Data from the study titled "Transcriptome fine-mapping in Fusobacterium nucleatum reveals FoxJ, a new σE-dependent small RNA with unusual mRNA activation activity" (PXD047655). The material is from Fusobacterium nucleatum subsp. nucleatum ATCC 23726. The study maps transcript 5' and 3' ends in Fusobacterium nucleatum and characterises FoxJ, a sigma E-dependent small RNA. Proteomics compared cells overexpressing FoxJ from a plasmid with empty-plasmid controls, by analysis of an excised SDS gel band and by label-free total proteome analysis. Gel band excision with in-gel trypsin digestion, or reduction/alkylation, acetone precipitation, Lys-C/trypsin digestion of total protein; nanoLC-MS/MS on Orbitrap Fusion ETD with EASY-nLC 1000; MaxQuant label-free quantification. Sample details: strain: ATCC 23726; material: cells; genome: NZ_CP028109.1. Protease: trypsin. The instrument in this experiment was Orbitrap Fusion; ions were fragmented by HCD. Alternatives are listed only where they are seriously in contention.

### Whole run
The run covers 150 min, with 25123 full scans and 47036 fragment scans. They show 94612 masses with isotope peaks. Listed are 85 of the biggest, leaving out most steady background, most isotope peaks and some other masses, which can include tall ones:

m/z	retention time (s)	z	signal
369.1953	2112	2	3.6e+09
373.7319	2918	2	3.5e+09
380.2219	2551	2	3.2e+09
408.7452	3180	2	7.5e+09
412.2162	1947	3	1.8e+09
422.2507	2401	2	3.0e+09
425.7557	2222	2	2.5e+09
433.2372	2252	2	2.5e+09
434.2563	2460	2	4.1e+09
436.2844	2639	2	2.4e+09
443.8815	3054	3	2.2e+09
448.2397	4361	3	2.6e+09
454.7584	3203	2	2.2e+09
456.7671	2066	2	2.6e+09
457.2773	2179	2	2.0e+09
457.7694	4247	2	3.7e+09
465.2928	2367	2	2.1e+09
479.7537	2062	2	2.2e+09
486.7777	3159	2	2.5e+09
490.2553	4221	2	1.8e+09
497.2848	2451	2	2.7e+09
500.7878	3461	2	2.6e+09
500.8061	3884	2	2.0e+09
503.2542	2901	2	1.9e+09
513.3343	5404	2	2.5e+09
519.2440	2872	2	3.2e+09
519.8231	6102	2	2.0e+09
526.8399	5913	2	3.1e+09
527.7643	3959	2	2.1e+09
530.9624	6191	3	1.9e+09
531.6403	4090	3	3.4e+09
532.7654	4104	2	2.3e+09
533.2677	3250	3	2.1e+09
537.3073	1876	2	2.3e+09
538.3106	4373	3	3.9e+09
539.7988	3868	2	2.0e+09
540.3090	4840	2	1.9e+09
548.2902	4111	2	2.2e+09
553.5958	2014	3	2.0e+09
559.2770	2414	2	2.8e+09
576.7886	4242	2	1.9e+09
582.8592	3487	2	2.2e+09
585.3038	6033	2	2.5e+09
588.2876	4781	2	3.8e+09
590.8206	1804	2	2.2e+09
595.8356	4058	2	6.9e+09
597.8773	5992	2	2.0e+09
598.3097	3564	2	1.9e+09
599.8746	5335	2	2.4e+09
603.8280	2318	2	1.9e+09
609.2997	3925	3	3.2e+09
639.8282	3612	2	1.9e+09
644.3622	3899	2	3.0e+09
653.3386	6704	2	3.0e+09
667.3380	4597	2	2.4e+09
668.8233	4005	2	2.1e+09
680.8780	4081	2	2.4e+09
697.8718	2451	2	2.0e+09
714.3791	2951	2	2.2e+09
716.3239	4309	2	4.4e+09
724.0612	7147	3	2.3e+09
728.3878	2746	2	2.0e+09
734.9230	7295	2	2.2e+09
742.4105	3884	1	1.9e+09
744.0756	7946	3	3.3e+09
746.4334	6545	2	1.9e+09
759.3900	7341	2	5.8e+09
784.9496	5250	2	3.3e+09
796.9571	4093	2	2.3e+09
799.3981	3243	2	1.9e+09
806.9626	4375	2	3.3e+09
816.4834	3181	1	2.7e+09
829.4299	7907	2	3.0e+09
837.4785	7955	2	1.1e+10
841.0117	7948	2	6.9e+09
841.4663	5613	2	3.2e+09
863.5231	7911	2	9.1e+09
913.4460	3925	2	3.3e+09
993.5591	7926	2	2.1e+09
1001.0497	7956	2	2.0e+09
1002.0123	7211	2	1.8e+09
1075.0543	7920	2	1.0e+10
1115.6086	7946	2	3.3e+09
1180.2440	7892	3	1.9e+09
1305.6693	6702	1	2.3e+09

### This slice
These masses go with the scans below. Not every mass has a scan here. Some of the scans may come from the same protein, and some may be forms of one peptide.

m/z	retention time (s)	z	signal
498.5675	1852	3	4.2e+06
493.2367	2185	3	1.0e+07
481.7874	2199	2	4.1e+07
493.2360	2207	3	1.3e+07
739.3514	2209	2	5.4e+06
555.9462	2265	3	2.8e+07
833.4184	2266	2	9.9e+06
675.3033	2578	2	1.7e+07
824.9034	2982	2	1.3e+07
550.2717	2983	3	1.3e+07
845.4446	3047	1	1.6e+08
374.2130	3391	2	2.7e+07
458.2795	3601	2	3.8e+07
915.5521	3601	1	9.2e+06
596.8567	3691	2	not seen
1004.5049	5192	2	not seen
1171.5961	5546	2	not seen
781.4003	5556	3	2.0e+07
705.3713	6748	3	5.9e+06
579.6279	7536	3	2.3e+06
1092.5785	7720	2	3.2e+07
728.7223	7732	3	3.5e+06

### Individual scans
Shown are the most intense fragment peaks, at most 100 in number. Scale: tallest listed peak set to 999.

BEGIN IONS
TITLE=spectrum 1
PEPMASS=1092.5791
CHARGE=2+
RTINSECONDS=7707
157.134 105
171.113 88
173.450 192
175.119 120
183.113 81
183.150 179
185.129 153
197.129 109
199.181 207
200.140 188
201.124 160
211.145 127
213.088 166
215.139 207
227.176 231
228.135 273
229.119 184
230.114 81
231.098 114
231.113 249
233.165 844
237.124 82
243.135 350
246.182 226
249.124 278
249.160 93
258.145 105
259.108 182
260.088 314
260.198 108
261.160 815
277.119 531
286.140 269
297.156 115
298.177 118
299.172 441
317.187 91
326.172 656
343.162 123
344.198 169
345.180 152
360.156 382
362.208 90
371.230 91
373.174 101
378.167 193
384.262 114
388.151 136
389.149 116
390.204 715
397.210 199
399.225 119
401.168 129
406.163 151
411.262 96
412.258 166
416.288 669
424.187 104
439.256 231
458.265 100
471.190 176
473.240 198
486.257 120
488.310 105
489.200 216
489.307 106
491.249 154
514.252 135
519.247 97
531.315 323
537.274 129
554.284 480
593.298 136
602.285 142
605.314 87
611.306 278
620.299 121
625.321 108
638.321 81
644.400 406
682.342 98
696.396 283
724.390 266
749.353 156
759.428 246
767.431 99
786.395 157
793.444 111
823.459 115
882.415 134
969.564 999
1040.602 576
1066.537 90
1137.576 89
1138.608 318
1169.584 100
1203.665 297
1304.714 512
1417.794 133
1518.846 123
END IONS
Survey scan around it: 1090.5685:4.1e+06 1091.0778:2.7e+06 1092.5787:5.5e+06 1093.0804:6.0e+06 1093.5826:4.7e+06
Peak labels: {"y2 +VK": 246.182, "y4 +GI": 416.288, "y5 +D": 531.315, "y6 +L": 644.400, "y7 +D": 759.428, "y9 +PI": 969.564, "y10 +A": 1040.602, "y11 +Y": 1203.665, "y12 +T": 1304.714, "y13 +I": 1417.794, "y14 +T": 1518.846, "b2 +FL": 261.160, "b3 +E": 390.204, "b4 +F": 537.274, "b6-H2O": 749.353, "a2": 233.165, "a3": 362.208, "int. LDG": 286.140, "int. PID": 326.172, "int. FET-H2O": 360.156, "int. FET": 378.167, "int. EFE-H2O": 388.151, "int. APID": 397.210, "int. LDGI": 399.225, "int. DLDG": 401.168, "int. EFE": 406.163, "int. PIDL": 439.256, "int. FETI": 491.249, "int. LEFE": 519.247, "int. PIDLD": 554.284, "int. PIDLDG": 611.306}
Candidates, best first:
1. FLEFETITYAPIDLDGIVK [firm, 99%]
Source protein: Creatinase (HMPREF0397_1178, D5RD93)

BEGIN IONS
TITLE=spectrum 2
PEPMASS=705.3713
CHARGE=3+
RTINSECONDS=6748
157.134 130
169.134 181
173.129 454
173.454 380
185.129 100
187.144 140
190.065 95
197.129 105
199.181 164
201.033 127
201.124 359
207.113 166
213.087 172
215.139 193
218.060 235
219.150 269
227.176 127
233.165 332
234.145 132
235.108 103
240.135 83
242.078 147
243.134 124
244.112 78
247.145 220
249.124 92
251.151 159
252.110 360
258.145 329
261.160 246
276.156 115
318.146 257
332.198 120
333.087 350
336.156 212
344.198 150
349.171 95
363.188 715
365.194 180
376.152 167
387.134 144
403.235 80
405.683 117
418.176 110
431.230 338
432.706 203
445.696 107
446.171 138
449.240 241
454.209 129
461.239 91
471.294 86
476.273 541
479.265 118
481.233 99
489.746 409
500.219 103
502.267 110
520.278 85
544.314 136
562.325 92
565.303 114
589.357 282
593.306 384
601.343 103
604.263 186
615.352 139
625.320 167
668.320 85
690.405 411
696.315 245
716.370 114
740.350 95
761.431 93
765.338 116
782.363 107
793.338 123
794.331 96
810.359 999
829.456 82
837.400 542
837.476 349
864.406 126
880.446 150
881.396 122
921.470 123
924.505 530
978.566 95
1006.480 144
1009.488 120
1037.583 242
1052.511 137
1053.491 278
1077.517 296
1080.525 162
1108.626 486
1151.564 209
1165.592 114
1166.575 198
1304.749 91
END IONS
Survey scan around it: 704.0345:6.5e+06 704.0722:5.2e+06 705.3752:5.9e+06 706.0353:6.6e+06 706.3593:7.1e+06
Peak labels: {"y2 +EK": 276.156, "y3 +S": 363.188, "y4 +I": 476.273, "y5 +I": 589.357, "y6 +T": 690.405, "y7 +F": 837.476, "y8 +S": 924.505, "y9 +L": 1037.583, "y10 +A": 1108.626, "y12 +PV": 1304.749, "b2 +GC[Carbamidomethyl]": 218.060, "b3 +D": 333.087, "b4 +I": 446.171, "b6 +IH": 696.315, "b7 +N": 810.359, "b7²⁺": 405.683, "b8²⁺ +P": 454.209, "b9 +V": 1006.480, "b10 +A": 1077.517, "y2-H2O": 258.145, "b7-NH3": 793.338, "b8-NH3²⁺": 445.696, "a2": 190.065, "a4": 418.176, "a6": 668.320, "a7": 782.363, "int. SFT-H2O": 318.146, "int. SFT": 336.156, "int. IHN": 365.194, "int. LSFT": 449.240, "int. DIIH": 479.265, "int. PVALSF": 615.352}
Candidates, best first:
1. GC[Carbamidomethyl]DIIHNPVALSFTIISEK [firm, 99%]
Source protein: Creatinase (HMPREF0397_1178, D5RD93)
Apparently also in the isolation window: LFAAETAMEVTTK, charge 2, m/z 706.36; its peaks: b2 261.160, b3 332.198, b4 403.235, y8 880.446, y9 1009.488, y10 1080.525, y11 1151.564

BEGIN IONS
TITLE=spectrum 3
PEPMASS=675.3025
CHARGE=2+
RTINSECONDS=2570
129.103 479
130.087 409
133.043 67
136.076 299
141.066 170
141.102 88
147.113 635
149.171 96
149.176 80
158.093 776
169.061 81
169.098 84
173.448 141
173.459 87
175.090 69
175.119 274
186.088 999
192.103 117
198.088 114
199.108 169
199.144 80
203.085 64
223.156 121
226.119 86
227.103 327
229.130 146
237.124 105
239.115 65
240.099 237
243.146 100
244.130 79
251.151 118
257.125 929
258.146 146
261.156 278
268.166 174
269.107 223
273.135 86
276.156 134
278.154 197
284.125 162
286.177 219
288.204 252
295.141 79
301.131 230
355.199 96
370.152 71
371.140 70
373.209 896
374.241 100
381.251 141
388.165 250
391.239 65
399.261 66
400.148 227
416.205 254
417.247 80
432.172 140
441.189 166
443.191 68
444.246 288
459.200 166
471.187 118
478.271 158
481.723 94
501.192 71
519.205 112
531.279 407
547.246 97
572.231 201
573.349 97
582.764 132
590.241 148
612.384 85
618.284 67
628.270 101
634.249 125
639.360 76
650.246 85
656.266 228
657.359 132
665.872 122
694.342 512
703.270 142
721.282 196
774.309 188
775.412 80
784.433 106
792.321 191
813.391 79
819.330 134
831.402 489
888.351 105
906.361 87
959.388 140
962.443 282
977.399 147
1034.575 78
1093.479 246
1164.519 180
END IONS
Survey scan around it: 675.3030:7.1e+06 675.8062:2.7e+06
Peak labels: {"y1 +K": 147.113, "y2 +E": 276.156, "y3 +P": 373.209, "y4 +A": 444.246, "y5 +S": 531.279, "y6 +Y": 694.342, "y7 +H": 831.402, "y7²⁺": 416.205, "y8 +M": 962.443, "y8²⁺": 481.723, "y9 +M": 1093.479, "y9²⁺": 547.246, "y10 +A": 1164.519, "y10²⁺": 582.764, "y11²⁺ +A": 618.284, "b2 +NA": 186.088, "b3 +A": 257.125, "b4 +M": 388.165, "b5 +M": 519.205, "b6 +H": 656.266, "b7 +Y": 819.330, "b8 +S": 906.361, "b9 +A": 977.399, "y1-H2O": 129.103, "y1-NH3": 130.087, "y2-H2O": 258.146, "y3-H2O": 355.199, "y7-H2O": 813.391, "b2-NH3": 169.061, "b3-H2O": 239.115, "b3-NH3": 240.099, "b4-H2O": 370.152, "b4-NH3": 371.140, "b5-H2O": 501.192, "b8-H2O": 888.351, "b9-H2O": 959.388, "a2": 158.093, "a3": 229.130, "a6": 628.270, "int. AP-CO": 141.102, "int. AP": 169.098, "int. AM-CO": 175.090, "int. PE-CO": 199.108, "int. AM": 203.085, "int. PE": 227.103, "int. MH": 269.107, "int. HY-CO": 273.135, "int. HY": 301.131, "int. MMH": 400.148, "int. MHY": 432.172, "int. HYSA": 459.200, "int. AMMH": 471.187, "immonium Y": 136.076}
Candidates, best first:
1. NAAMMHYSAPEK [firm, 99%]
Source protein: Creatinase (HMPREF0397_1178, D5RD93)

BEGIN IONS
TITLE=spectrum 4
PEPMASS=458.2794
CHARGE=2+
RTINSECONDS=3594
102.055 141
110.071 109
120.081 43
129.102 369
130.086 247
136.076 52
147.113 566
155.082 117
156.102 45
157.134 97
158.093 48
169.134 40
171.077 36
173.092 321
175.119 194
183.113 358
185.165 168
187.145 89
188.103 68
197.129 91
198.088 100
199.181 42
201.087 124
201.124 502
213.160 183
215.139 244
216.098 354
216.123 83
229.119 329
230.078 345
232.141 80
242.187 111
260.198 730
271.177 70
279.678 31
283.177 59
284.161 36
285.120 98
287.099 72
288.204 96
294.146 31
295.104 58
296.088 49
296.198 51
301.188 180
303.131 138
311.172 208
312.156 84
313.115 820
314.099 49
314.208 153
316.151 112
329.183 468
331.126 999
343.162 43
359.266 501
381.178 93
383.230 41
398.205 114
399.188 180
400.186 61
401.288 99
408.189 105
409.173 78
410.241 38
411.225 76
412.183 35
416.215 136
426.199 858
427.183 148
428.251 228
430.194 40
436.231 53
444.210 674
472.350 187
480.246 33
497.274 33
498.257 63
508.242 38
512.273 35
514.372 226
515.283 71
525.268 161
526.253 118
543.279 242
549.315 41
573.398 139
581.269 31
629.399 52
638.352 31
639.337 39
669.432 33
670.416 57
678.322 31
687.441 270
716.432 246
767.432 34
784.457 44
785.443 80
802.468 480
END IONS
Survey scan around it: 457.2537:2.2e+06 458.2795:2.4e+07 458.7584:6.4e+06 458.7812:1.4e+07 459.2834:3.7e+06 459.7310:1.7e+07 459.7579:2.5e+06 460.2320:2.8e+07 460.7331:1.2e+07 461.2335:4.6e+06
Peak labels: {"y1 +K": 147.113, "y2 +L": 260.198, "y3 +V": 359.266, "y4 +L": 472.350, "y5 +T": 573.398, "y6 +N": 687.441, "y7 +D": 802.468, "b2 +ID": 229.119, "b3 +N": 343.162, "b4 +T": 444.210, "y1-H2O": 129.102, "y1-NH3": 130.086, "y2-H2O": 242.187, "y6-H2O": 669.432, "y6-NH3": 670.416, "y7-H2O": 784.457, "y7-NH3": 785.443, "b4-H2O": 426.199, "b4-NH3": 427.183, "b6-H2O": 638.352, "b6-NH3": 639.337, "a2": 201.124, "a4": 416.215, "int. TLV-H2O": 296.198, "int. NTL-H2O": 311.172, "int. DNT-H2O": 313.115, "int. TLV": 314.208, "int. NTL": 329.183, "int. DNT": 331.126, "int. NTLV": 428.251}
Candidates, best first:
1. IDNTLVLK [firm, 99%]
Source protein: Creatinase (HMPREF0397_1178, D5RD93)
Apparently also in the isolation window: AESDLILR, charge 2, m/z 458.76; its peaks: y1 175.119, b2 201.087, y2 288.204, y3 401.288, y4 514.372, y5 629.399, y6 716.432

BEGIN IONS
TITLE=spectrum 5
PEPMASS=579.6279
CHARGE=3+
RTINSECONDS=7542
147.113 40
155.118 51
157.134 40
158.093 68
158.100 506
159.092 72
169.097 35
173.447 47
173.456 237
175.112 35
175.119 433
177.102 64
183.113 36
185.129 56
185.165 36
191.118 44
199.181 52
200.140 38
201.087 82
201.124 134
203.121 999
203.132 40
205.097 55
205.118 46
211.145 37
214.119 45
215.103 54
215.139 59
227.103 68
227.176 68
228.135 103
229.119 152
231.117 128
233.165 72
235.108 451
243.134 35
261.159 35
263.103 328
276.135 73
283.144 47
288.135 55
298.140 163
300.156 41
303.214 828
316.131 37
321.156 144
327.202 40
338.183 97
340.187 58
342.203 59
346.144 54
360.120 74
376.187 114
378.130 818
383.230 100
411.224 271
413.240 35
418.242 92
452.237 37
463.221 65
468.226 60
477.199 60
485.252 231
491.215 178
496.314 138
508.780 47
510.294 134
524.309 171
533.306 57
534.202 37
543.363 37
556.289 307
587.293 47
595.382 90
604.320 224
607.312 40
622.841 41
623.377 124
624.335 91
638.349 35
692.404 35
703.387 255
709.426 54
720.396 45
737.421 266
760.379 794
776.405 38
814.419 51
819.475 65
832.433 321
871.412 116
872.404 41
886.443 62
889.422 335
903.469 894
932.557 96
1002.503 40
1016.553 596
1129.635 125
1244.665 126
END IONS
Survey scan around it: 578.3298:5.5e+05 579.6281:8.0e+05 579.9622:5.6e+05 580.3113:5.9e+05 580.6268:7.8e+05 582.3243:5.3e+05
Peak labels: {"y1 +R": 175.119, "y2 +K": 303.214, "y3 +D": 418.242, "y4 +W": 604.320, "y5 +V": 703.387, "y6 +E": 832.433, "y7 +A": 903.469, "y7²⁺": 452.237, "y8 +L": 1016.553, "y8²⁺": 508.780, "y9 +L": 1129.635, "y10 +D": 1244.665, "y10²⁺": 622.841, "b2 +MV": 231.117, "b3 +D": 346.144, "y1-NH3": 158.093, "y4-NH3": 587.293, "y6-H2O": 814.419, "y7-NH3": 886.443, "a2": 203.121, "int. AEV": 300.156, "int. DLL": 342.203, "int. FDL": 376.187, "int. DFD": 378.130, "int. DLLA": 413.240, "int. VDFD": 477.199, "int. DFDL": 491.215, "immonium W": 159.092}
Candidates, best first:
1. MVDFDLLAEVWDKR [firm, 99%]
Source protein: Creatinase (HMPREF0397_1178, D5RD93)

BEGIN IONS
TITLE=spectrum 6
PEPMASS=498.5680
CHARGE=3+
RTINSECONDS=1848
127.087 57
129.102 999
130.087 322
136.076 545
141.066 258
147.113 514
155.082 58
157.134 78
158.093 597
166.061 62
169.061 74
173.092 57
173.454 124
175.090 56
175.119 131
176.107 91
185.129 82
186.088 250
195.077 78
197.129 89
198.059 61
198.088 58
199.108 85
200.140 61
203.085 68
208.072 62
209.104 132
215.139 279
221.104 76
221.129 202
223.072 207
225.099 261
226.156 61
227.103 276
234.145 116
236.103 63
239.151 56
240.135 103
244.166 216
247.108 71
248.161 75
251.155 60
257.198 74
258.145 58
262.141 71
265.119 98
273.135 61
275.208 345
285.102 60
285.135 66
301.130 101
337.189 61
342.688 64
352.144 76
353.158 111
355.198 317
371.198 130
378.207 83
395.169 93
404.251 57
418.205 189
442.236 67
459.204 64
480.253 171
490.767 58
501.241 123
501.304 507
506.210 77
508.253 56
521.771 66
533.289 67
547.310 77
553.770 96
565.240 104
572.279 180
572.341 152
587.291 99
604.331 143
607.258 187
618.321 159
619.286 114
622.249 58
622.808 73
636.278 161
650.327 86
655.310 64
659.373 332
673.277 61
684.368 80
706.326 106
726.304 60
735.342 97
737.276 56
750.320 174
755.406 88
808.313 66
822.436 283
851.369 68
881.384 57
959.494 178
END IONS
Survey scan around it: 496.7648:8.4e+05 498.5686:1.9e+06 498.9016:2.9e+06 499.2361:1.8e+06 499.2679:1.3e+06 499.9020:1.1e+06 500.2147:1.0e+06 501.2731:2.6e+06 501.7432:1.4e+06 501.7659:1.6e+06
Relative to scan 3, this peptide measures about 144.09 Da heavier. Shared peaks include that scan's b2 and y1. Moved by the same mass, divided by the ion's charge: scan 3's y8²⁺ to 553.770 (y9²⁺ here), y9²⁺ to 619.286 (y10²⁺ here).
Peak labels: {"y1 +K": 147.113, "y2 +K": 275.208, "y3 +E": 404.251, "y4 +P": 501.304, "y4²⁺": 251.155, "y5 +A": 572.341, "y6 +S": 659.373, "y7 +Y": 822.436, "y8 +H": 959.494, "y8²⁺": 480.253, "y9²⁺ +M[Oxidation]": 553.770, "y10²⁺ +M": 619.286, "b2 +NA": 186.088, "y1-H2O": 129.102, "y1-NH3": 130.087, "y2-H2O": 257.198, "y9-CH4SO²⁺": 521.771, "y10-CH4SO²⁺": 587.291, "b2-NH3": 169.061, "a2": 158.093, "int. PEK-H2O": 337.189, "int. PEK": 355.198, "immonium Y": 136.076}
Candidates, best first:
1. NAAMM[Oxidation]HYSAPEKK [good, 90%]
2. NAAM[Oxidation]MHYSAPEKK [speculative, 10%]
Positional isomers that this scan does not fully resolve.
Source protein: Creatinase (HMPREF0397_1178, D5RD93)

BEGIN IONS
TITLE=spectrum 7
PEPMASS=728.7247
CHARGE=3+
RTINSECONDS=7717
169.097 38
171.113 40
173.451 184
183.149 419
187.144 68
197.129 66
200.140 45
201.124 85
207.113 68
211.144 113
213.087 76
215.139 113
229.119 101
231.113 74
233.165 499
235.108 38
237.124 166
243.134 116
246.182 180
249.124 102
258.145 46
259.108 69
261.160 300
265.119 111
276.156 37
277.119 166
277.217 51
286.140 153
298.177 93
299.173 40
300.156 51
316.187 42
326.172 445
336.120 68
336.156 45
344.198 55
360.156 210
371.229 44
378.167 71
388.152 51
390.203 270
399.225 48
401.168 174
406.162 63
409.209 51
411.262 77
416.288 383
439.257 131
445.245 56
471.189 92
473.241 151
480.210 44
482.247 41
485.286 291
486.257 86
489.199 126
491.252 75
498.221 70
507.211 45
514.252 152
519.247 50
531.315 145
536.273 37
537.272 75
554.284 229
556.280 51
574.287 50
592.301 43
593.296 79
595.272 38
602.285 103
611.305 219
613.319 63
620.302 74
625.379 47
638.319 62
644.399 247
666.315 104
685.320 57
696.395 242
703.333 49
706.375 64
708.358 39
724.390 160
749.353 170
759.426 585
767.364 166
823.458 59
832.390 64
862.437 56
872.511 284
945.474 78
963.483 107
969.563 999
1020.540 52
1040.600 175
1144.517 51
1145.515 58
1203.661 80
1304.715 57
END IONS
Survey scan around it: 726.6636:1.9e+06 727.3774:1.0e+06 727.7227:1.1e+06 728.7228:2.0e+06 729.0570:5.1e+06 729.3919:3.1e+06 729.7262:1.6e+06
The same neutral mass as scan 1, in a different charge state and at about the same time. Shared peaks include that scan's y4, y5, y6, y7, y9, y10, y11 and y12.
Peak labels: {"y2 +VK": 246.182, "y4 +GI": 416.288, "y5 +D": 531.315, "y6 +L": 644.399, "y7 +D": 759.426, "y8 +I": 872.511, "y9 +P": 969.563, "y9²⁺": 485.286, "y10 +A": 1040.600, "y11 +Y": 1203.661, "y12 +T": 1304.715, "b2 +FL": 261.160, "b3 +E": 390.203, "b4 +F": 537.272, "b5 +E": 666.315, "b6 +T": 767.364, "b6-H2O": 749.353, "b7-H2O": 862.437, "b8-H2O": 963.483, "a2": 233.165, "a5": 638.319, "int. AP": 169.097, "int. GI": 171.113, "int. PI-CO": 183.149, "int. TI-CO": 187.144, "int. TI-H2O": 197.129, "int. ID-CO": 201.124, "int. YA-CO": 207.113, "int. PI": 211.144, "int. TI": 215.139, "int. ID": 229.119, "int. YA": 235.108, "int. TY-CO": 237.124, "int. LE": 243.134, "int. EF-CO": 249.124, "int. EF-H2O": 259.108, "int. TY": 265.119, "int. EF": 277.119, "int. LDG": 286.140, "int. TIT-H2O": 298.177, "int. TIT": 316.187, "int. PID": 326.172, "int. TYA": 336.156, "int. FET-H2O": 360.156, "int. FET": 378.167, "int. EFE-H2O": 388.152, "int. LDGI": 399.225, "int. DLDG": 401.168, "int. EFE": 406.162, "int. PIDL": 439.257, "int. YAPI": 445.245, "int. FETI": 491.252, "int. EFET": 507.211, "int. LEFE": 519.247, "int. PIDLD": 554.284, "int. PIDLDG": 611.305}
Candidates, best first:
1. FLEFETITYAPIDLDGIVK [firm, 99%]
Source protein: Creatinase (HMPREF0397_1178, D5RD93)

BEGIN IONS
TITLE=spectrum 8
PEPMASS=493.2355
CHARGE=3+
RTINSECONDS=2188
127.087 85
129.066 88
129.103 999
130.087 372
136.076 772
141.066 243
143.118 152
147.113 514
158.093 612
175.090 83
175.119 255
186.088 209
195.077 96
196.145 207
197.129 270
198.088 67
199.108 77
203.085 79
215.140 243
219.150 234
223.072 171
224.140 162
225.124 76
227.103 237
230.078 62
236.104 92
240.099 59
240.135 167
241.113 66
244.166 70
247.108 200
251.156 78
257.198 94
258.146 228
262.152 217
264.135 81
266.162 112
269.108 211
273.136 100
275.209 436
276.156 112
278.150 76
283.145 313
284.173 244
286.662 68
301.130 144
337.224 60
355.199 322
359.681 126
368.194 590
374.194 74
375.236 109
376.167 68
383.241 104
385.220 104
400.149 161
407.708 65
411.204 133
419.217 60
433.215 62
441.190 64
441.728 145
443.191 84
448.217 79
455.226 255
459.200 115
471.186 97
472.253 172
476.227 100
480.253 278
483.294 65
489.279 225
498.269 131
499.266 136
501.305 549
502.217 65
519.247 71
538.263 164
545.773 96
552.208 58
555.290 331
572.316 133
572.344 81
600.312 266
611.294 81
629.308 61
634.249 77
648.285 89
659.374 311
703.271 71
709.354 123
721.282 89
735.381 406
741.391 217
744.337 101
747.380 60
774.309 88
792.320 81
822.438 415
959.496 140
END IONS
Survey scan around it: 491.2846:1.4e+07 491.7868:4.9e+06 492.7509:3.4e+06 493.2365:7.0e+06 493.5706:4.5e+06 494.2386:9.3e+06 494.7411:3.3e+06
Against scan 6, the neutral mass is about 16.00 Da lighter. The peaks in common include that scan's y2, y4, y4²⁺, y5, y6, y7, y8 and y8²⁺. Shifted by that mass, divided by the ion's charge: scan 6's y9²⁺ to 545.773, y10²⁺ to 611.294.
Peak labels: {"y1 +K": 147.113, "y2 +K": 275.209, "y4 +PE": 501.305, "y4²⁺": 251.156, "y5 +A": 572.344, "y6 +S": 659.374, "y7 +Y": 822.438, "y8 +H": 959.496, "y8²⁺": 480.253, "y9²⁺ +M": 545.773, "y10²⁺ +M": 611.294, "y12³⁺ +AA": 455.226, "b2 +NA": 186.088, "y1-H2O": 129.103, "y1-NH3": 130.087, "y2-H2O": 257.198, "y4-H2O": 483.294, "b3-NH3": 240.099, "a2": 158.093, "int. PEK": 355.199, "int. MMH": 400.149, "int. HYSA": 459.200, "int. AMMH": 471.186, "immonium Y": 136.076}
Candidates, best first:
1. NAAMMHYSAPEKK [firm, 99%]
Source protein: Creatinase (HMPREF0397_1178, D5RD93)

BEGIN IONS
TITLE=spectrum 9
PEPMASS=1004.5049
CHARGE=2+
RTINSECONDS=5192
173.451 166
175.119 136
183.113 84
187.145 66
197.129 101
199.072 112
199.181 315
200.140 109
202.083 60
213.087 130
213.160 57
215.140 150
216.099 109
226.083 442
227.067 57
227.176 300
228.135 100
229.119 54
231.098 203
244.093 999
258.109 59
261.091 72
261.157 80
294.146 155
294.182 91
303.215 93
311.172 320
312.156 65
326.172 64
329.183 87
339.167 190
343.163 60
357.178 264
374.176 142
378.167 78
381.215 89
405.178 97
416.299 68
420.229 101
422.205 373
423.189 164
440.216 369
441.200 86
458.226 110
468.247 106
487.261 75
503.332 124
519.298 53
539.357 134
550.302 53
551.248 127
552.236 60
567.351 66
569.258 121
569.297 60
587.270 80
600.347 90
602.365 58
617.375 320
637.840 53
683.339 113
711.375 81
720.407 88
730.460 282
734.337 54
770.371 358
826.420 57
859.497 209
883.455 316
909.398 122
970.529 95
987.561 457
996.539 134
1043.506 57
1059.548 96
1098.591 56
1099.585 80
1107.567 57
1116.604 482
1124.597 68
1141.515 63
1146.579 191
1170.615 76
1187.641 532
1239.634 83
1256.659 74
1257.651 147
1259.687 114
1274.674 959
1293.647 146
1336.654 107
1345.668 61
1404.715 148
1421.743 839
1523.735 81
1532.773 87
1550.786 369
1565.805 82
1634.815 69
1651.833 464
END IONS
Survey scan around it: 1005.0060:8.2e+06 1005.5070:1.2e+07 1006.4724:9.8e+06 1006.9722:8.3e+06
Peak labels: {"y2 +RK": 303.215, "y3 +L": 416.299, "y4 +S": 503.332, "y5 +N": 617.375, "y6 +I": 730.460, "y7 +E": 859.497, "y8 +Q": 987.561, "y9 +E": 1116.604, "y10 +A": 1187.641, "y11 +S": 1274.674, "y11²⁺": 637.840, "y12 +F": 1421.743, "y12²⁺": 711.375, "y13 +E": 1550.786, "y14 +T": 1651.833, "y14²⁺": 826.420, "b2 +EN": 244.093, "b3 +I": 357.178, "b4 +T": 458.226, "b5 +E": 587.270, "b6 +F": 734.337, "y5-NH3": 600.347, "y8-NH3": 970.529, "y9-H2O": 1098.591, "y9-NH3": 1099.585, "y10-NH3": 1170.615, "y11-H2O": 1256.659, "y11-NH3": 1257.651, "y12-NH3": 1404.715, "y13-H2O": 1532.773, "y14-NH3": 1634.815, "b2-H2O": 226.083, "b2-NH3": 227.067, "b3-H2O": 339.167, "b4-H2O": 440.216, "b4-NH3": 441.200, "b5-H2O": 569.258, "a2": 216.099, "a3": 329.183, "int. IT-CO": 187.145, "int. IT-H2O": 197.129, "int. NI-CO": 200.140, "int. NS": 202.083, "int. TE-H2O": 213.087, "int. IT": 215.140, "int. NI": 228.135, "int. TE": 231.098, "int. EQ": 258.109, "int. TEF": 378.167}
Candidates, best first:
1. ENITEFSAEQEINSLRK [firm, 99%]
Source protein: Creatinase (HMPREF0397_1178, D5RD93)

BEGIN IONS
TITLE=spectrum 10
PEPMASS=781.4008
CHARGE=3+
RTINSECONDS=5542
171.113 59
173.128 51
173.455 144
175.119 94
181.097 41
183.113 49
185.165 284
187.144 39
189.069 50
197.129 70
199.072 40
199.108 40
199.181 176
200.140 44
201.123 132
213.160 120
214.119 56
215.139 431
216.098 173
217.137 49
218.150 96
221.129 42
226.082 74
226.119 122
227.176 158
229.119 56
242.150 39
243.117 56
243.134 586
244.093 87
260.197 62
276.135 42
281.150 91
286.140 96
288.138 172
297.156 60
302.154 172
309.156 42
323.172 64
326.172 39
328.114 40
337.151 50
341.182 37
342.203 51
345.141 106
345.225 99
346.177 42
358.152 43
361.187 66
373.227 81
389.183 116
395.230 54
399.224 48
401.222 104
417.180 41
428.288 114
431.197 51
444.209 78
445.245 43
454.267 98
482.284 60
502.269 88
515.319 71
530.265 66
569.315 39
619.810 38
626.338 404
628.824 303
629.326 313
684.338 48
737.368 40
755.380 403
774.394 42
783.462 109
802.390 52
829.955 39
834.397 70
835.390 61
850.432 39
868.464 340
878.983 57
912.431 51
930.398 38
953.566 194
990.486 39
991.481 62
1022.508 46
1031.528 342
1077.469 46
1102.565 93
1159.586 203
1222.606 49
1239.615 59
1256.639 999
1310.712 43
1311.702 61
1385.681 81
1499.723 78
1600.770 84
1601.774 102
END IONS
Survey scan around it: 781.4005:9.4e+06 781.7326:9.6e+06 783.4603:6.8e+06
Peak labels: {"y1 +R": 175.119, "y3 +GI": 345.225, "y4 +H": 482.284, "y5 +S": 569.315, "y6 +G": 626.338, "y7 +E": 755.380, "y8 +I": 868.464, "y9 +Y": 1031.528, "y10 +A": 1102.565, "y11 +G": 1159.586, "y12 +P": 1256.639, "y12²⁺": 628.824, "y13 +E": 1385.681, "y14 +N": 1499.723, "y15 +T": 1600.770, "y16²⁺ +V": 850.432, "b2 +LE": 243.134, "b3 +V": 342.203, "b4 +G": 399.224, "b5 +M": 530.265, "y7-H2O": 737.368, "y12-NH3": 1239.615, "y13-H2O²⁺": 684.338, "b12-H2O": 1222.606, "b19-H2O²⁺": 990.486, "a2": 215.139, "a5": 502.269, "int. GI": 171.113, "int. VT-CO": 173.128, "int. VT-H2O": 183.113, "int. IV-CO": 185.165, "int. GM": 189.069, "int. VT": 201.123, "int. IV": 213.160, "int. TN": 216.098, "int. NE-H2O": 226.082, "int. PGA": 226.119, "int. EV": 229.119, "int. NE": 244.093, "int. EVG": 286.140, "int. VGM": 288.138, "int. GMI": 302.154, "int. TNE": 345.141, "int. PGAY": 389.183, "int. VGMI": 401.222, "int. EVGM": 417.180, "int. VTNE": 444.209, "int. MIVT": 445.245, "y12²⁺ iso1": 629.326, "y15 iso1": 1601.774}
Candidates, best first:
1. LEVGMIVTNEPGAYIEGSHGIR [firm, 99%]
Source protein: Creatinase (HMPREF0397_1178, D5RD93)

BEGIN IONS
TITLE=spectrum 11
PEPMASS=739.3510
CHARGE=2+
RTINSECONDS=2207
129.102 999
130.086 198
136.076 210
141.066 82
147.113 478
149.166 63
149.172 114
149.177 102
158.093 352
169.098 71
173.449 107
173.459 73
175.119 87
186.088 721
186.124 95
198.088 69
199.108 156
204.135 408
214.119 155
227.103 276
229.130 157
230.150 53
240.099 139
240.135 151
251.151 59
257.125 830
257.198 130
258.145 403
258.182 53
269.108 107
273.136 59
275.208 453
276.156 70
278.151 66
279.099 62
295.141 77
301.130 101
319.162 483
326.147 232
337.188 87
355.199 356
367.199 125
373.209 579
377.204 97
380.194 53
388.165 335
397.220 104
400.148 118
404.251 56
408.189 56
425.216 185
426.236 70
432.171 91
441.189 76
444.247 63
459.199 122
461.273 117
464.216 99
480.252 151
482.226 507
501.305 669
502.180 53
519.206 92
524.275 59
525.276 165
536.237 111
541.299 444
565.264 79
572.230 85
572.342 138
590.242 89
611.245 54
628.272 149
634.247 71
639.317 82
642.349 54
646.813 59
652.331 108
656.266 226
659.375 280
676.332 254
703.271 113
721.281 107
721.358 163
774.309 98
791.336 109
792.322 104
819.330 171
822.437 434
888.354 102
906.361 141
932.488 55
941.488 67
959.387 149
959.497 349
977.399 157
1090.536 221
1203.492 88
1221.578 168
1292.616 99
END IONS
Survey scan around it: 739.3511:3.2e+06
Same neutral mass as scan 8, at another charge and at about the same time. Shared peaks include scan 8's y1, y2, y4, y5, y6, y7, y8 and y8²⁺.
Peak labels: {"y1 +K": 147.113, "y2 +K": 275.208, "y3 +E": 404.251, "y4 +P": 501.305, "y5 +A": 572.342, "y6 +S": 659.375, "y7 +Y": 822.437, "y8 +H": 959.497, "y8²⁺": 480.252, "y9 +M": 1090.536, "y10 +M": 1221.578, "y11 +A": 1292.616, "y11²⁺": 646.813, "b2 +NA": 186.088, "b3 +A": 257.125, "b4 +M": 388.165, "b5 +M": 519.206, "b6 +H": 656.266, "b7 +Y": 819.330, "b8 +S": 906.361, "b9 +A": 977.399, "b11 +PE": 1203.492, "y1-H2O": 129.102, "y1-NH3": 130.086, "y2-H2O": 257.198, "y2-NH3": 258.182, "y6-NH3": 642.349, "y8-H2O": 941.488, "b3-NH3": 240.099, "b5-NH3": 502.180, "b8-H2O": 888.354, "b9-H2O": 959.387, "a2": 158.093, "a3": 229.130, "a6": 628.272, "a7": 791.336, "int. AP": 169.098, "int. PE-CO": 199.108, "int. PE": 227.103, "int. EK-CO": 230.150, "int. EK-H2O": 240.135, "int. EK": 258.145, "int. MH": 269.108, "int. HY-CO": 273.136, "int. HY": 301.130, "int. PEK-H2O": 337.188, "int. PEK": 355.199, "int. MMH": 400.148, "int. APEK": 426.236, "int. MHY": 432.171, "int. HYSA": 459.199, "immonium Y": 136.076}
Candidates, best first:
1. NAAMMHYSAPEKK [firm, 99%]
Source protein: Creatinase (HMPREF0397_1178, D5RD93)

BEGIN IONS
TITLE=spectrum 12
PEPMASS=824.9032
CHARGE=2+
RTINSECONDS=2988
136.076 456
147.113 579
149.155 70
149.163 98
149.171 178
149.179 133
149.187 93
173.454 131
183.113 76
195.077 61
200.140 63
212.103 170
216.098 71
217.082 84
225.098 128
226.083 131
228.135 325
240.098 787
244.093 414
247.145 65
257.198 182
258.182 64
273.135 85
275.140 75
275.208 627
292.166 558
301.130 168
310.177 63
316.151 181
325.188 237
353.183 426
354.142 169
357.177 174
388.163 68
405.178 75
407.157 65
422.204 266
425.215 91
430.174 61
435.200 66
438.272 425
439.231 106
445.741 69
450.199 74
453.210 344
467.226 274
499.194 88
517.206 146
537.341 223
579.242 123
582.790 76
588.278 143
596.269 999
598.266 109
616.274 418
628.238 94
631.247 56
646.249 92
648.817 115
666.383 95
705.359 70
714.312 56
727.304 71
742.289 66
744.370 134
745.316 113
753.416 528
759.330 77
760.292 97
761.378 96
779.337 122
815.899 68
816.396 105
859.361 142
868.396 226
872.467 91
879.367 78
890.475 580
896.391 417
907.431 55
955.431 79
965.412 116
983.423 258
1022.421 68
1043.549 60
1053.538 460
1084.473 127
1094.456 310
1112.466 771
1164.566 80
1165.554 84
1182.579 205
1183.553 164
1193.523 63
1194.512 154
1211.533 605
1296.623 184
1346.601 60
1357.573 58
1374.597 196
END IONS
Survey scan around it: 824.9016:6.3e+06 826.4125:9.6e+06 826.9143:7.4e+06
Peak labels: {"y1 +K": 147.113, "y2 +K": 275.208, "y3 +Y": 438.272, "y4 +V": 537.341, "y5 +E": 666.383, "y6 +S": 753.416, "y7 +H": 890.475, "y7²⁺": 445.741, "y8 +Y": 1053.538, "y9 +E": 1182.579, "y10 +N": 1296.623, "y10²⁺": 648.817, "y11²⁺ +L": 705.359, "b2 +[Gln->pyro-Glu]-QQ": 240.098, "b3 +L": 353.183, "b4 +N": 467.226, "b5 +E": 596.269, "b6 +Y": 759.330, "b7 +H": 896.391, "b8 +S": 983.423, "b9 +E": 1112.466, "b10 +V": 1211.533, "b11 +Y": 1374.597, "y2-H2O": 257.198, "y2-NH3": 258.182, "y7-H2O": 872.467, "y9-H2O": 1164.566, "y9-NH3": 1165.554, "y9-H2O²⁺": 582.790, "b4-NH3": 450.199, "b5-NH3": 579.242, "b7-NH3": 879.367, "b8-H2O": 965.412, "b9-H2O": 1094.456, "b10-H2O": 1193.523, "b10-NH3": 1194.512, "b11-NH3": 1357.573, "a2": 212.103, "a3": 325.188, "a4": 439.231, "a7": 868.396, "a8": 955.431, "a9": 1084.473, "a11": 1346.601, "precursor-H2O²⁺": 815.899, "precursor-NH3²⁺": 816.396, "int. LN-CO": 200.140, "int. NE-CO": 216.098, "int. SE": 217.082, "int. HS": 225.098, "int. NE-H2O": 226.083, "int. LN": 228.135, "int. NE": 244.093, "int. YH-CO": 273.135, "int. YK": 292.166, "int. YH": 301.130, "int. SEV": 316.151, "int. HSE": 354.142, "int. LNE": 357.177, "int. YHS": 388.163, "int. NEY": 407.157, "int. EYH": 430.174, "int. HSEV": 453.210, "int. EYHS": 517.206, "immonium Y": 136.076}
Candidates, best first:
1. [Gln->pyro-Glu]-QQLNEYHSEVYKK [firm, 99%]
Source protein: Creatinase (HMPREF0397_1178, D5RD93)

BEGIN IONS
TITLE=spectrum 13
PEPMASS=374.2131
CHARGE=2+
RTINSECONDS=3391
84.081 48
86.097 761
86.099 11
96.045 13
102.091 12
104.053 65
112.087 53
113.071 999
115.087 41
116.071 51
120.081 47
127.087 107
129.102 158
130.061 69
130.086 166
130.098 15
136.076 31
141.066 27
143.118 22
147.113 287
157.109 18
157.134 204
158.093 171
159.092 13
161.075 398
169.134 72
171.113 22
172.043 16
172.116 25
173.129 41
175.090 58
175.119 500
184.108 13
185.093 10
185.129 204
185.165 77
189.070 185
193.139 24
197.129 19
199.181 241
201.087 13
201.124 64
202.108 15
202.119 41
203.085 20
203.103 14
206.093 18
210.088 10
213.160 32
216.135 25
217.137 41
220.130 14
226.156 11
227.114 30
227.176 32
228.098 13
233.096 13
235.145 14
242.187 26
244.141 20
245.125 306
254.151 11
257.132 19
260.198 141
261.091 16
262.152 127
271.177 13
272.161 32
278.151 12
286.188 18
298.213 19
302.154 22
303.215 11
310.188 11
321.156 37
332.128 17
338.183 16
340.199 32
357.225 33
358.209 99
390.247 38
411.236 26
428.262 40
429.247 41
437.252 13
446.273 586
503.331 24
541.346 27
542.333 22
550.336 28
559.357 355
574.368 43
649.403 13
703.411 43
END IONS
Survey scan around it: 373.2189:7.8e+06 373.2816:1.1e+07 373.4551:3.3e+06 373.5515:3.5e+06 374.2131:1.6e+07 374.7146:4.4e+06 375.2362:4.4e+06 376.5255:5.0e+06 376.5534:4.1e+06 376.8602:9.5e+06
Peak labels: {"y1 +R": 175.119, "y2 +S": 262.152, "y4 +AL": 446.273, "y5 +L": 559.357, "b2 +GM": 189.070, "b3 +L": 302.154, "y1-H2O": 157.109, "y1-NH3": 158.093, "y2-H2O": 244.141, "y2-NH3": 245.125, "y3-H2O": 357.225, "y3-NH3": 358.209, "y4-H2O": 428.262, "y4-NH3": 429.247, "y5-H2O": 541.346, "y5-NH3": 542.333, "y5-H2O²⁺": 271.177, "a2": 161.075, "int. LA-CO": 157.134, "int. LS-CO": 173.129, "int. LA": 185.129, "int. LS": 201.124, "int. ALS-H2O": 254.151, "int. ALS": 272.161, "int. LAL": 298.213, "immonium L/I": 86.097, "immonium M": 104.053, "immonium R-NH3": 112.087}
Candidates, best first:
1. GMLALSR [good, 85%]
Source protein: Creatinase (HMPREF0397_1178, D5RD93)
Apparently also in the isolation window: IVAMEALSKR, charge 3, m/z 373.22; its peaks: b2 213.160, y2 303.215, y3 390.247, y4 503.331, y5 574.368, y6 703.411

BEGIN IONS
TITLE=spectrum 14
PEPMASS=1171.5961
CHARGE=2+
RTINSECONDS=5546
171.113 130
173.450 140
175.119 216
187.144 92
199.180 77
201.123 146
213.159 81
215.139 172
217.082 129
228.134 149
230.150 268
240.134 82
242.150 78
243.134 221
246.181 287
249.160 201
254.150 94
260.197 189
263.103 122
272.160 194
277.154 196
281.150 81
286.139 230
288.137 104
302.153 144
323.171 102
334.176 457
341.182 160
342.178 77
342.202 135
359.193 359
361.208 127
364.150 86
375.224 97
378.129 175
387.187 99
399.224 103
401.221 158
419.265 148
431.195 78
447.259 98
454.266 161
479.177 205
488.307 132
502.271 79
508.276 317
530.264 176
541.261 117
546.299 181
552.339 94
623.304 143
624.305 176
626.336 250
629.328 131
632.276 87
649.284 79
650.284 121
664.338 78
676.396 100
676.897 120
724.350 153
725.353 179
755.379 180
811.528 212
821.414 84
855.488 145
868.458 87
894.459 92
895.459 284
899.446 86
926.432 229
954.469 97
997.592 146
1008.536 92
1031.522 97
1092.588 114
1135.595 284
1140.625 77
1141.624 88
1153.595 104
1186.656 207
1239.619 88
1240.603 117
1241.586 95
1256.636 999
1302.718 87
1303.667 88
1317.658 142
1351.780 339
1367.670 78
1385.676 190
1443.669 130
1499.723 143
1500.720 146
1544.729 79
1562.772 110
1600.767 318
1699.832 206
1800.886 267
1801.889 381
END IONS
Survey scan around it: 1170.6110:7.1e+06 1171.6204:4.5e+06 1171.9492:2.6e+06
The same neutral mass as scan 10, at another charge and at about the same time. Shared peaks include that scan's y6, y7, y8, y9, y12, y13, y14 and y15.
Peak labels: {"y1 +R": 175.119, "y6": 626.336, "y7 +E": 755.379, "y8 +I": 868.458, "y9 +Y": 1031.522, "y12 +PGA": 1256.636, "y13 +E": 1385.676, "y14 +N": 1499.723, "y15 +T": 1600.767, "y16 +V": 1699.832, "b2 +LE": 243.134, "b3 +V": 342.202, "b4 +G": 399.224, "b5 +M": 530.264, "y12-NH3": 1239.619, "y13-H2O": 1367.670, "a2": 215.139, "a5": 502.271, "int. EVG": 286.139, "int. VGM": 288.137, "int. GMI": 302.153, "int. IEGS": 387.187, "int. VGMI": 401.221, "y14 iso1": 1500.720}
Candidates, best first:
1. LEVGMIVTNEPGAYIEGSHGIR [firm, 99%]
Source protein: Creatinase (HMPREF0397_1178, D5RD93)

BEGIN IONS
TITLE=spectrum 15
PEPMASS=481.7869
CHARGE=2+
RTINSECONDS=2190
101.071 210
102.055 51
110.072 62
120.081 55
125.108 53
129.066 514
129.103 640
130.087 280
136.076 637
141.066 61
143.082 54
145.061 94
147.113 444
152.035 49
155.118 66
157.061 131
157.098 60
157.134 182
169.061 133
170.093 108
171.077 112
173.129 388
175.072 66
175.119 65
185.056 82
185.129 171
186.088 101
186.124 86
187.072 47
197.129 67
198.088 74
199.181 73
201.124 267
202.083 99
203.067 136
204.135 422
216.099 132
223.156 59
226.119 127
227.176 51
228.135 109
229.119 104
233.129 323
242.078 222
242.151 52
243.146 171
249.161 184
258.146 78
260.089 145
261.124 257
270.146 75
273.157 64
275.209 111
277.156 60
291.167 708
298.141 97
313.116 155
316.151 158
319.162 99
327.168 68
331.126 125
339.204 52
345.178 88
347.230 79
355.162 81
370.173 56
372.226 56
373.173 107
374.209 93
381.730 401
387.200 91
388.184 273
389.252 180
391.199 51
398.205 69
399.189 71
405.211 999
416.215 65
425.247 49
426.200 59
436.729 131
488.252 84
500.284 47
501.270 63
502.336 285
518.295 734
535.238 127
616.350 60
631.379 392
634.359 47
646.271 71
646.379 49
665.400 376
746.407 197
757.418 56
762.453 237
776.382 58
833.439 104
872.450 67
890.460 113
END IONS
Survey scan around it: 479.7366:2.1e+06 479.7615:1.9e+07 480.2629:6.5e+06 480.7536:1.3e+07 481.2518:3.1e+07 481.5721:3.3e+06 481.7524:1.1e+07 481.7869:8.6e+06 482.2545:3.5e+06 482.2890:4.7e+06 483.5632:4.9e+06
Peak labels: {"y1 +K": 147.113, "y2 +K": 275.209, "y3 +N": 389.252, "y4 +L": 502.336, "y5 +Y": 665.400, "y6 +P": 762.453, "y6²⁺": 381.730, "y7²⁺ +S": 425.247, "b2 +LS": 201.124, "y1-H2O": 129.103, "y1-NH3": 130.087, "y3-NH3": 372.226, "a2": 173.129, "int. PYL": 374.209, "int. YLN": 391.199, "int. PYLN": 488.252, "int. PYLNK": 616.350, "immonium Y": 136.076}
Candidates, best first:
1. LSPYLNKK [firm, 99%]
Source protein: Creatinase (HMPREF0397_1178, D5RD93)
Apparently also in the isolation window: AGSDLINSGK, charge 2, m/z 481.25; its peaks: b2 129.066, y2 204.135, b3 216.099, y3 291.167, b4 331.126, y4 405.211, y5 518.295, y6 631.379, y7 746.407, y8 833.439, y9 890.460

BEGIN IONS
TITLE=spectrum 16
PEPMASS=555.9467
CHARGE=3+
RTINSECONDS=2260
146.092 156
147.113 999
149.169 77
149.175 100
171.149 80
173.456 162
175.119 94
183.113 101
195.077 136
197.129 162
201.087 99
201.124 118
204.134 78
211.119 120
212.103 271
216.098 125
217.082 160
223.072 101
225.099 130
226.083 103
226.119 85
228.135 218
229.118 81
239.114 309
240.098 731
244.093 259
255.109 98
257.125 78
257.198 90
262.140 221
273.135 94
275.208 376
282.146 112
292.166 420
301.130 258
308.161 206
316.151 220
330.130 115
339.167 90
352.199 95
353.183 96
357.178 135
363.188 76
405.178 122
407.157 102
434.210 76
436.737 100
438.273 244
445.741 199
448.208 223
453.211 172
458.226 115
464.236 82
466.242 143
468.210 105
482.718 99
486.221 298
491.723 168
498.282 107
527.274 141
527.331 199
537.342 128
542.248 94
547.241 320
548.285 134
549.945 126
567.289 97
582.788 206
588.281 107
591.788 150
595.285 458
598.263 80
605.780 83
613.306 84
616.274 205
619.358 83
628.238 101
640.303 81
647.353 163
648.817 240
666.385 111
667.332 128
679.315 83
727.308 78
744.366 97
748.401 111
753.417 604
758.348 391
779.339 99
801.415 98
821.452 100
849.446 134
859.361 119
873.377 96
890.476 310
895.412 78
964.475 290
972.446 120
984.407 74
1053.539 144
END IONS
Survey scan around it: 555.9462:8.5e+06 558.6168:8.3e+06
Against scan 12, the neutral mass is about 17.03 Da heavier. Shared peaks include scan 12's y3, y4, y5, y6, y7, y7²⁺, y8 and y10²⁺. Shifted by that mass: that scan's b2 to 257.125.
Peak labels: {"y1 +K": 147.113, "y2 +K": 275.208, "y3 +Y": 438.273, "y4 +V": 537.342, "y5 +E": 666.385, "y6 +S": 753.417, "y7 +H": 890.476, "y7²⁺": 445.741, "y8 +Y": 1053.539, "y8²⁺": 527.274, "y10²⁺ +NE": 648.817, "b2 +QQ": 257.125, "y2-H2O": 257.198, "y7-H2O²⁺": 436.737, "y9-H2O²⁺": 582.788, "y10-NH3²⁺": 640.303, "b2-H2O": 239.114, "b2-NH3": 240.098, "b3-H2O": 352.199, "b3-NH3": 353.183, "b4-H2O": 466.242, "b5-H2O": 595.285, "b6-H2O": 758.348, "b7-H2O": 895.412, "b7-H2O²⁺": 448.208, "b8-H2O²⁺": 491.723, "b10-H2O²⁺": 605.780, "precursor-H2O³⁺": 549.945, "int. EV-CO": 201.124, "int. NE-CO": 216.098, "int. SE": 217.082, "int. HS": 225.099, "int. NE-H2O": 226.083, "int. LN": 228.135, "int. EV": 229.118, "int. NE": 244.093, "int. YH-CO": 273.135, "int. YK": 292.166, "int. YH": 301.130, "int. SEV": 316.151, "int. LNE-H2O": 339.167, "int. LNE": 357.178, "int. NEY": 407.157, "int. HSEV": 453.211}
Candidates, best first:
1. QQLNEYHSEVYKK [firm, 99%]
Source protein: Creatinase (HMPREF0397_1178, D5RD93)

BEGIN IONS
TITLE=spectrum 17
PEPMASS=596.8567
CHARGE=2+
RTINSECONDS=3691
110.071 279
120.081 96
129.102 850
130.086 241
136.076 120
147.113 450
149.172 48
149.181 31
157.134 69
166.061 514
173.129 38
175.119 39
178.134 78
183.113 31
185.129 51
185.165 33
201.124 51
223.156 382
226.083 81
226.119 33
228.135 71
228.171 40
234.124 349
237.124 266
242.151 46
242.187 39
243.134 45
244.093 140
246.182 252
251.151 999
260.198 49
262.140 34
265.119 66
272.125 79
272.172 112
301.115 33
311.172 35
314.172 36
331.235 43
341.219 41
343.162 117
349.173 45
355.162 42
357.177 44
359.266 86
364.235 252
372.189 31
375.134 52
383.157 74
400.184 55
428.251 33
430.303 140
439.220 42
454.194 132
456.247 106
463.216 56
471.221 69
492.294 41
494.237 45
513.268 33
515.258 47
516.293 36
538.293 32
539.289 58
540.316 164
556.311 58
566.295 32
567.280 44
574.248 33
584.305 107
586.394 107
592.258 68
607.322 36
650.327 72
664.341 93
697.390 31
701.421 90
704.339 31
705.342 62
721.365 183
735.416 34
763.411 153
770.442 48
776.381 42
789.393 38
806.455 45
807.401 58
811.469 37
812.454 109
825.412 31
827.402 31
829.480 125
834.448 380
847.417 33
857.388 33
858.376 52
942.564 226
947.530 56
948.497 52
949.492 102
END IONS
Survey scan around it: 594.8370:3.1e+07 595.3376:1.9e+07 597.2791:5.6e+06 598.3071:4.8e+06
Peak labels: {"y1 +K": 147.113, "y2 +V": 246.182, "y3 +I": 359.266, "y4 +A": 430.303, "y6 +GV": 586.394, "y7 +D": 701.421, "y8 +Q": 829.480, "y9 +I": 942.564, "y10²⁺ +H": 540.316, "b2 +IH": 251.151, "b3 +I": 364.235, "b4 +Q": 492.294, "b5 +D": 607.322, "b6 +G": 664.341, "b7 +V": 763.411, "b8 +A": 834.448, "b9 +I": 947.530, "y1-H2O": 129.102, "y1-NH3": 130.086, "y2-H2O": 228.171, "y8-H2O": 811.469, "y8-NH3": 812.454, "a2": 223.156, "a7": 735.416, "a8": 806.455, "int. AI-CO": 157.134, "int. AI": 185.129, "int. GVA": 228.135, "int. IQ": 242.151, "int. QD": 244.093, "int. DGV": 272.125, "int. QDG": 301.115, "int. GVAI": 341.219, "int. DGVA": 343.162, "int. IQD": 357.177, "int. QDGV": 400.184, "int. HIQD": 494.237, "immonium H": 110.071}
Candidates, best first:
1. IHIQDGVAIVK [firm, 99%]
Source protein: Creatinase (HMPREF0397_1178, D5RD93)

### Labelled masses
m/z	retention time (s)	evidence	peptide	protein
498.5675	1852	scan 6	NAAMM[Oxidation]HYSAPEKK (site uncertain)	Creatinase (D5RD93)
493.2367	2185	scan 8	NAAMMHYSAPEKK	Creatinase (D5RD93)
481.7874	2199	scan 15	LSPYLNKK	Creatinase (D5RD93)
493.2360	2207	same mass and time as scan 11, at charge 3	NAAMMHYSAPEKK	Creatinase (D5RD93)
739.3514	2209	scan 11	NAAMMHYSAPEKK	Creatinase (D5RD93)
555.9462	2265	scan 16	QQLNEYHSEVYKK	Creatinase (D5RD93)
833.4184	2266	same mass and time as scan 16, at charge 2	QQLNEYHSEVYKK	Creatinase (D5RD93)
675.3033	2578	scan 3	NAAMMHYSAPEK	Creatinase (D5RD93)
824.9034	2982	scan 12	[Gln->pyro-Glu]-QQLNEYHSEVYKK	Creatinase (D5RD93)
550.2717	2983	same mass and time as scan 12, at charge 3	[Gln->pyro-Glu]-QQLNEYHSEVYKK	Creatinase (D5RD93)
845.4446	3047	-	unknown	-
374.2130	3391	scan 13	GMLALSR	Creatinase (D5RD93)
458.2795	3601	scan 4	IDNTLVLK	Creatinase (D5RD93)
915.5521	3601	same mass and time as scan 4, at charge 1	IDNTLVLK	Creatinase (D5RD93)
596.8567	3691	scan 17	IHIQDGVAIVK	Creatinase (D5RD93)
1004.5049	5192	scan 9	ENITEFSAEQEINSLRK	Creatinase (D5RD93)
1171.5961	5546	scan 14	LEVGMIVTNEPGAYIEGSHGIR	Creatinase (D5RD93)
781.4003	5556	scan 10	LEVGMIVTNEPGAYIEGSHGIR	Creatinase (D5RD93)
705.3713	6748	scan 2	GC[Carbamidomethyl]DIIHNPVALSFTIISEK	Creatinase (D5RD93)
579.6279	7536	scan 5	MVDFDLLAEVWDKR	Creatinase (D5RD93)
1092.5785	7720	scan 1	FLEFETITYAPIDLDGIVK	Creatinase (D5RD93)
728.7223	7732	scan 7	FLEFETITYAPIDLDGIVK	Creatinase (D5RD93)

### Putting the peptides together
- Scans 1, 2, 3, 4, 5, 6, 7, 8, 9, 10, 11, 12, 13, 14, 15, 16 and 17: 12 peptides of Creatinase (HMPREF0397_1178, D5RD93). These scans cover residues 133-146, 201-219, 307-317, 329-345, 364-376, 415-429, 486-507, 525-543 and 552-572 of its 584 residues.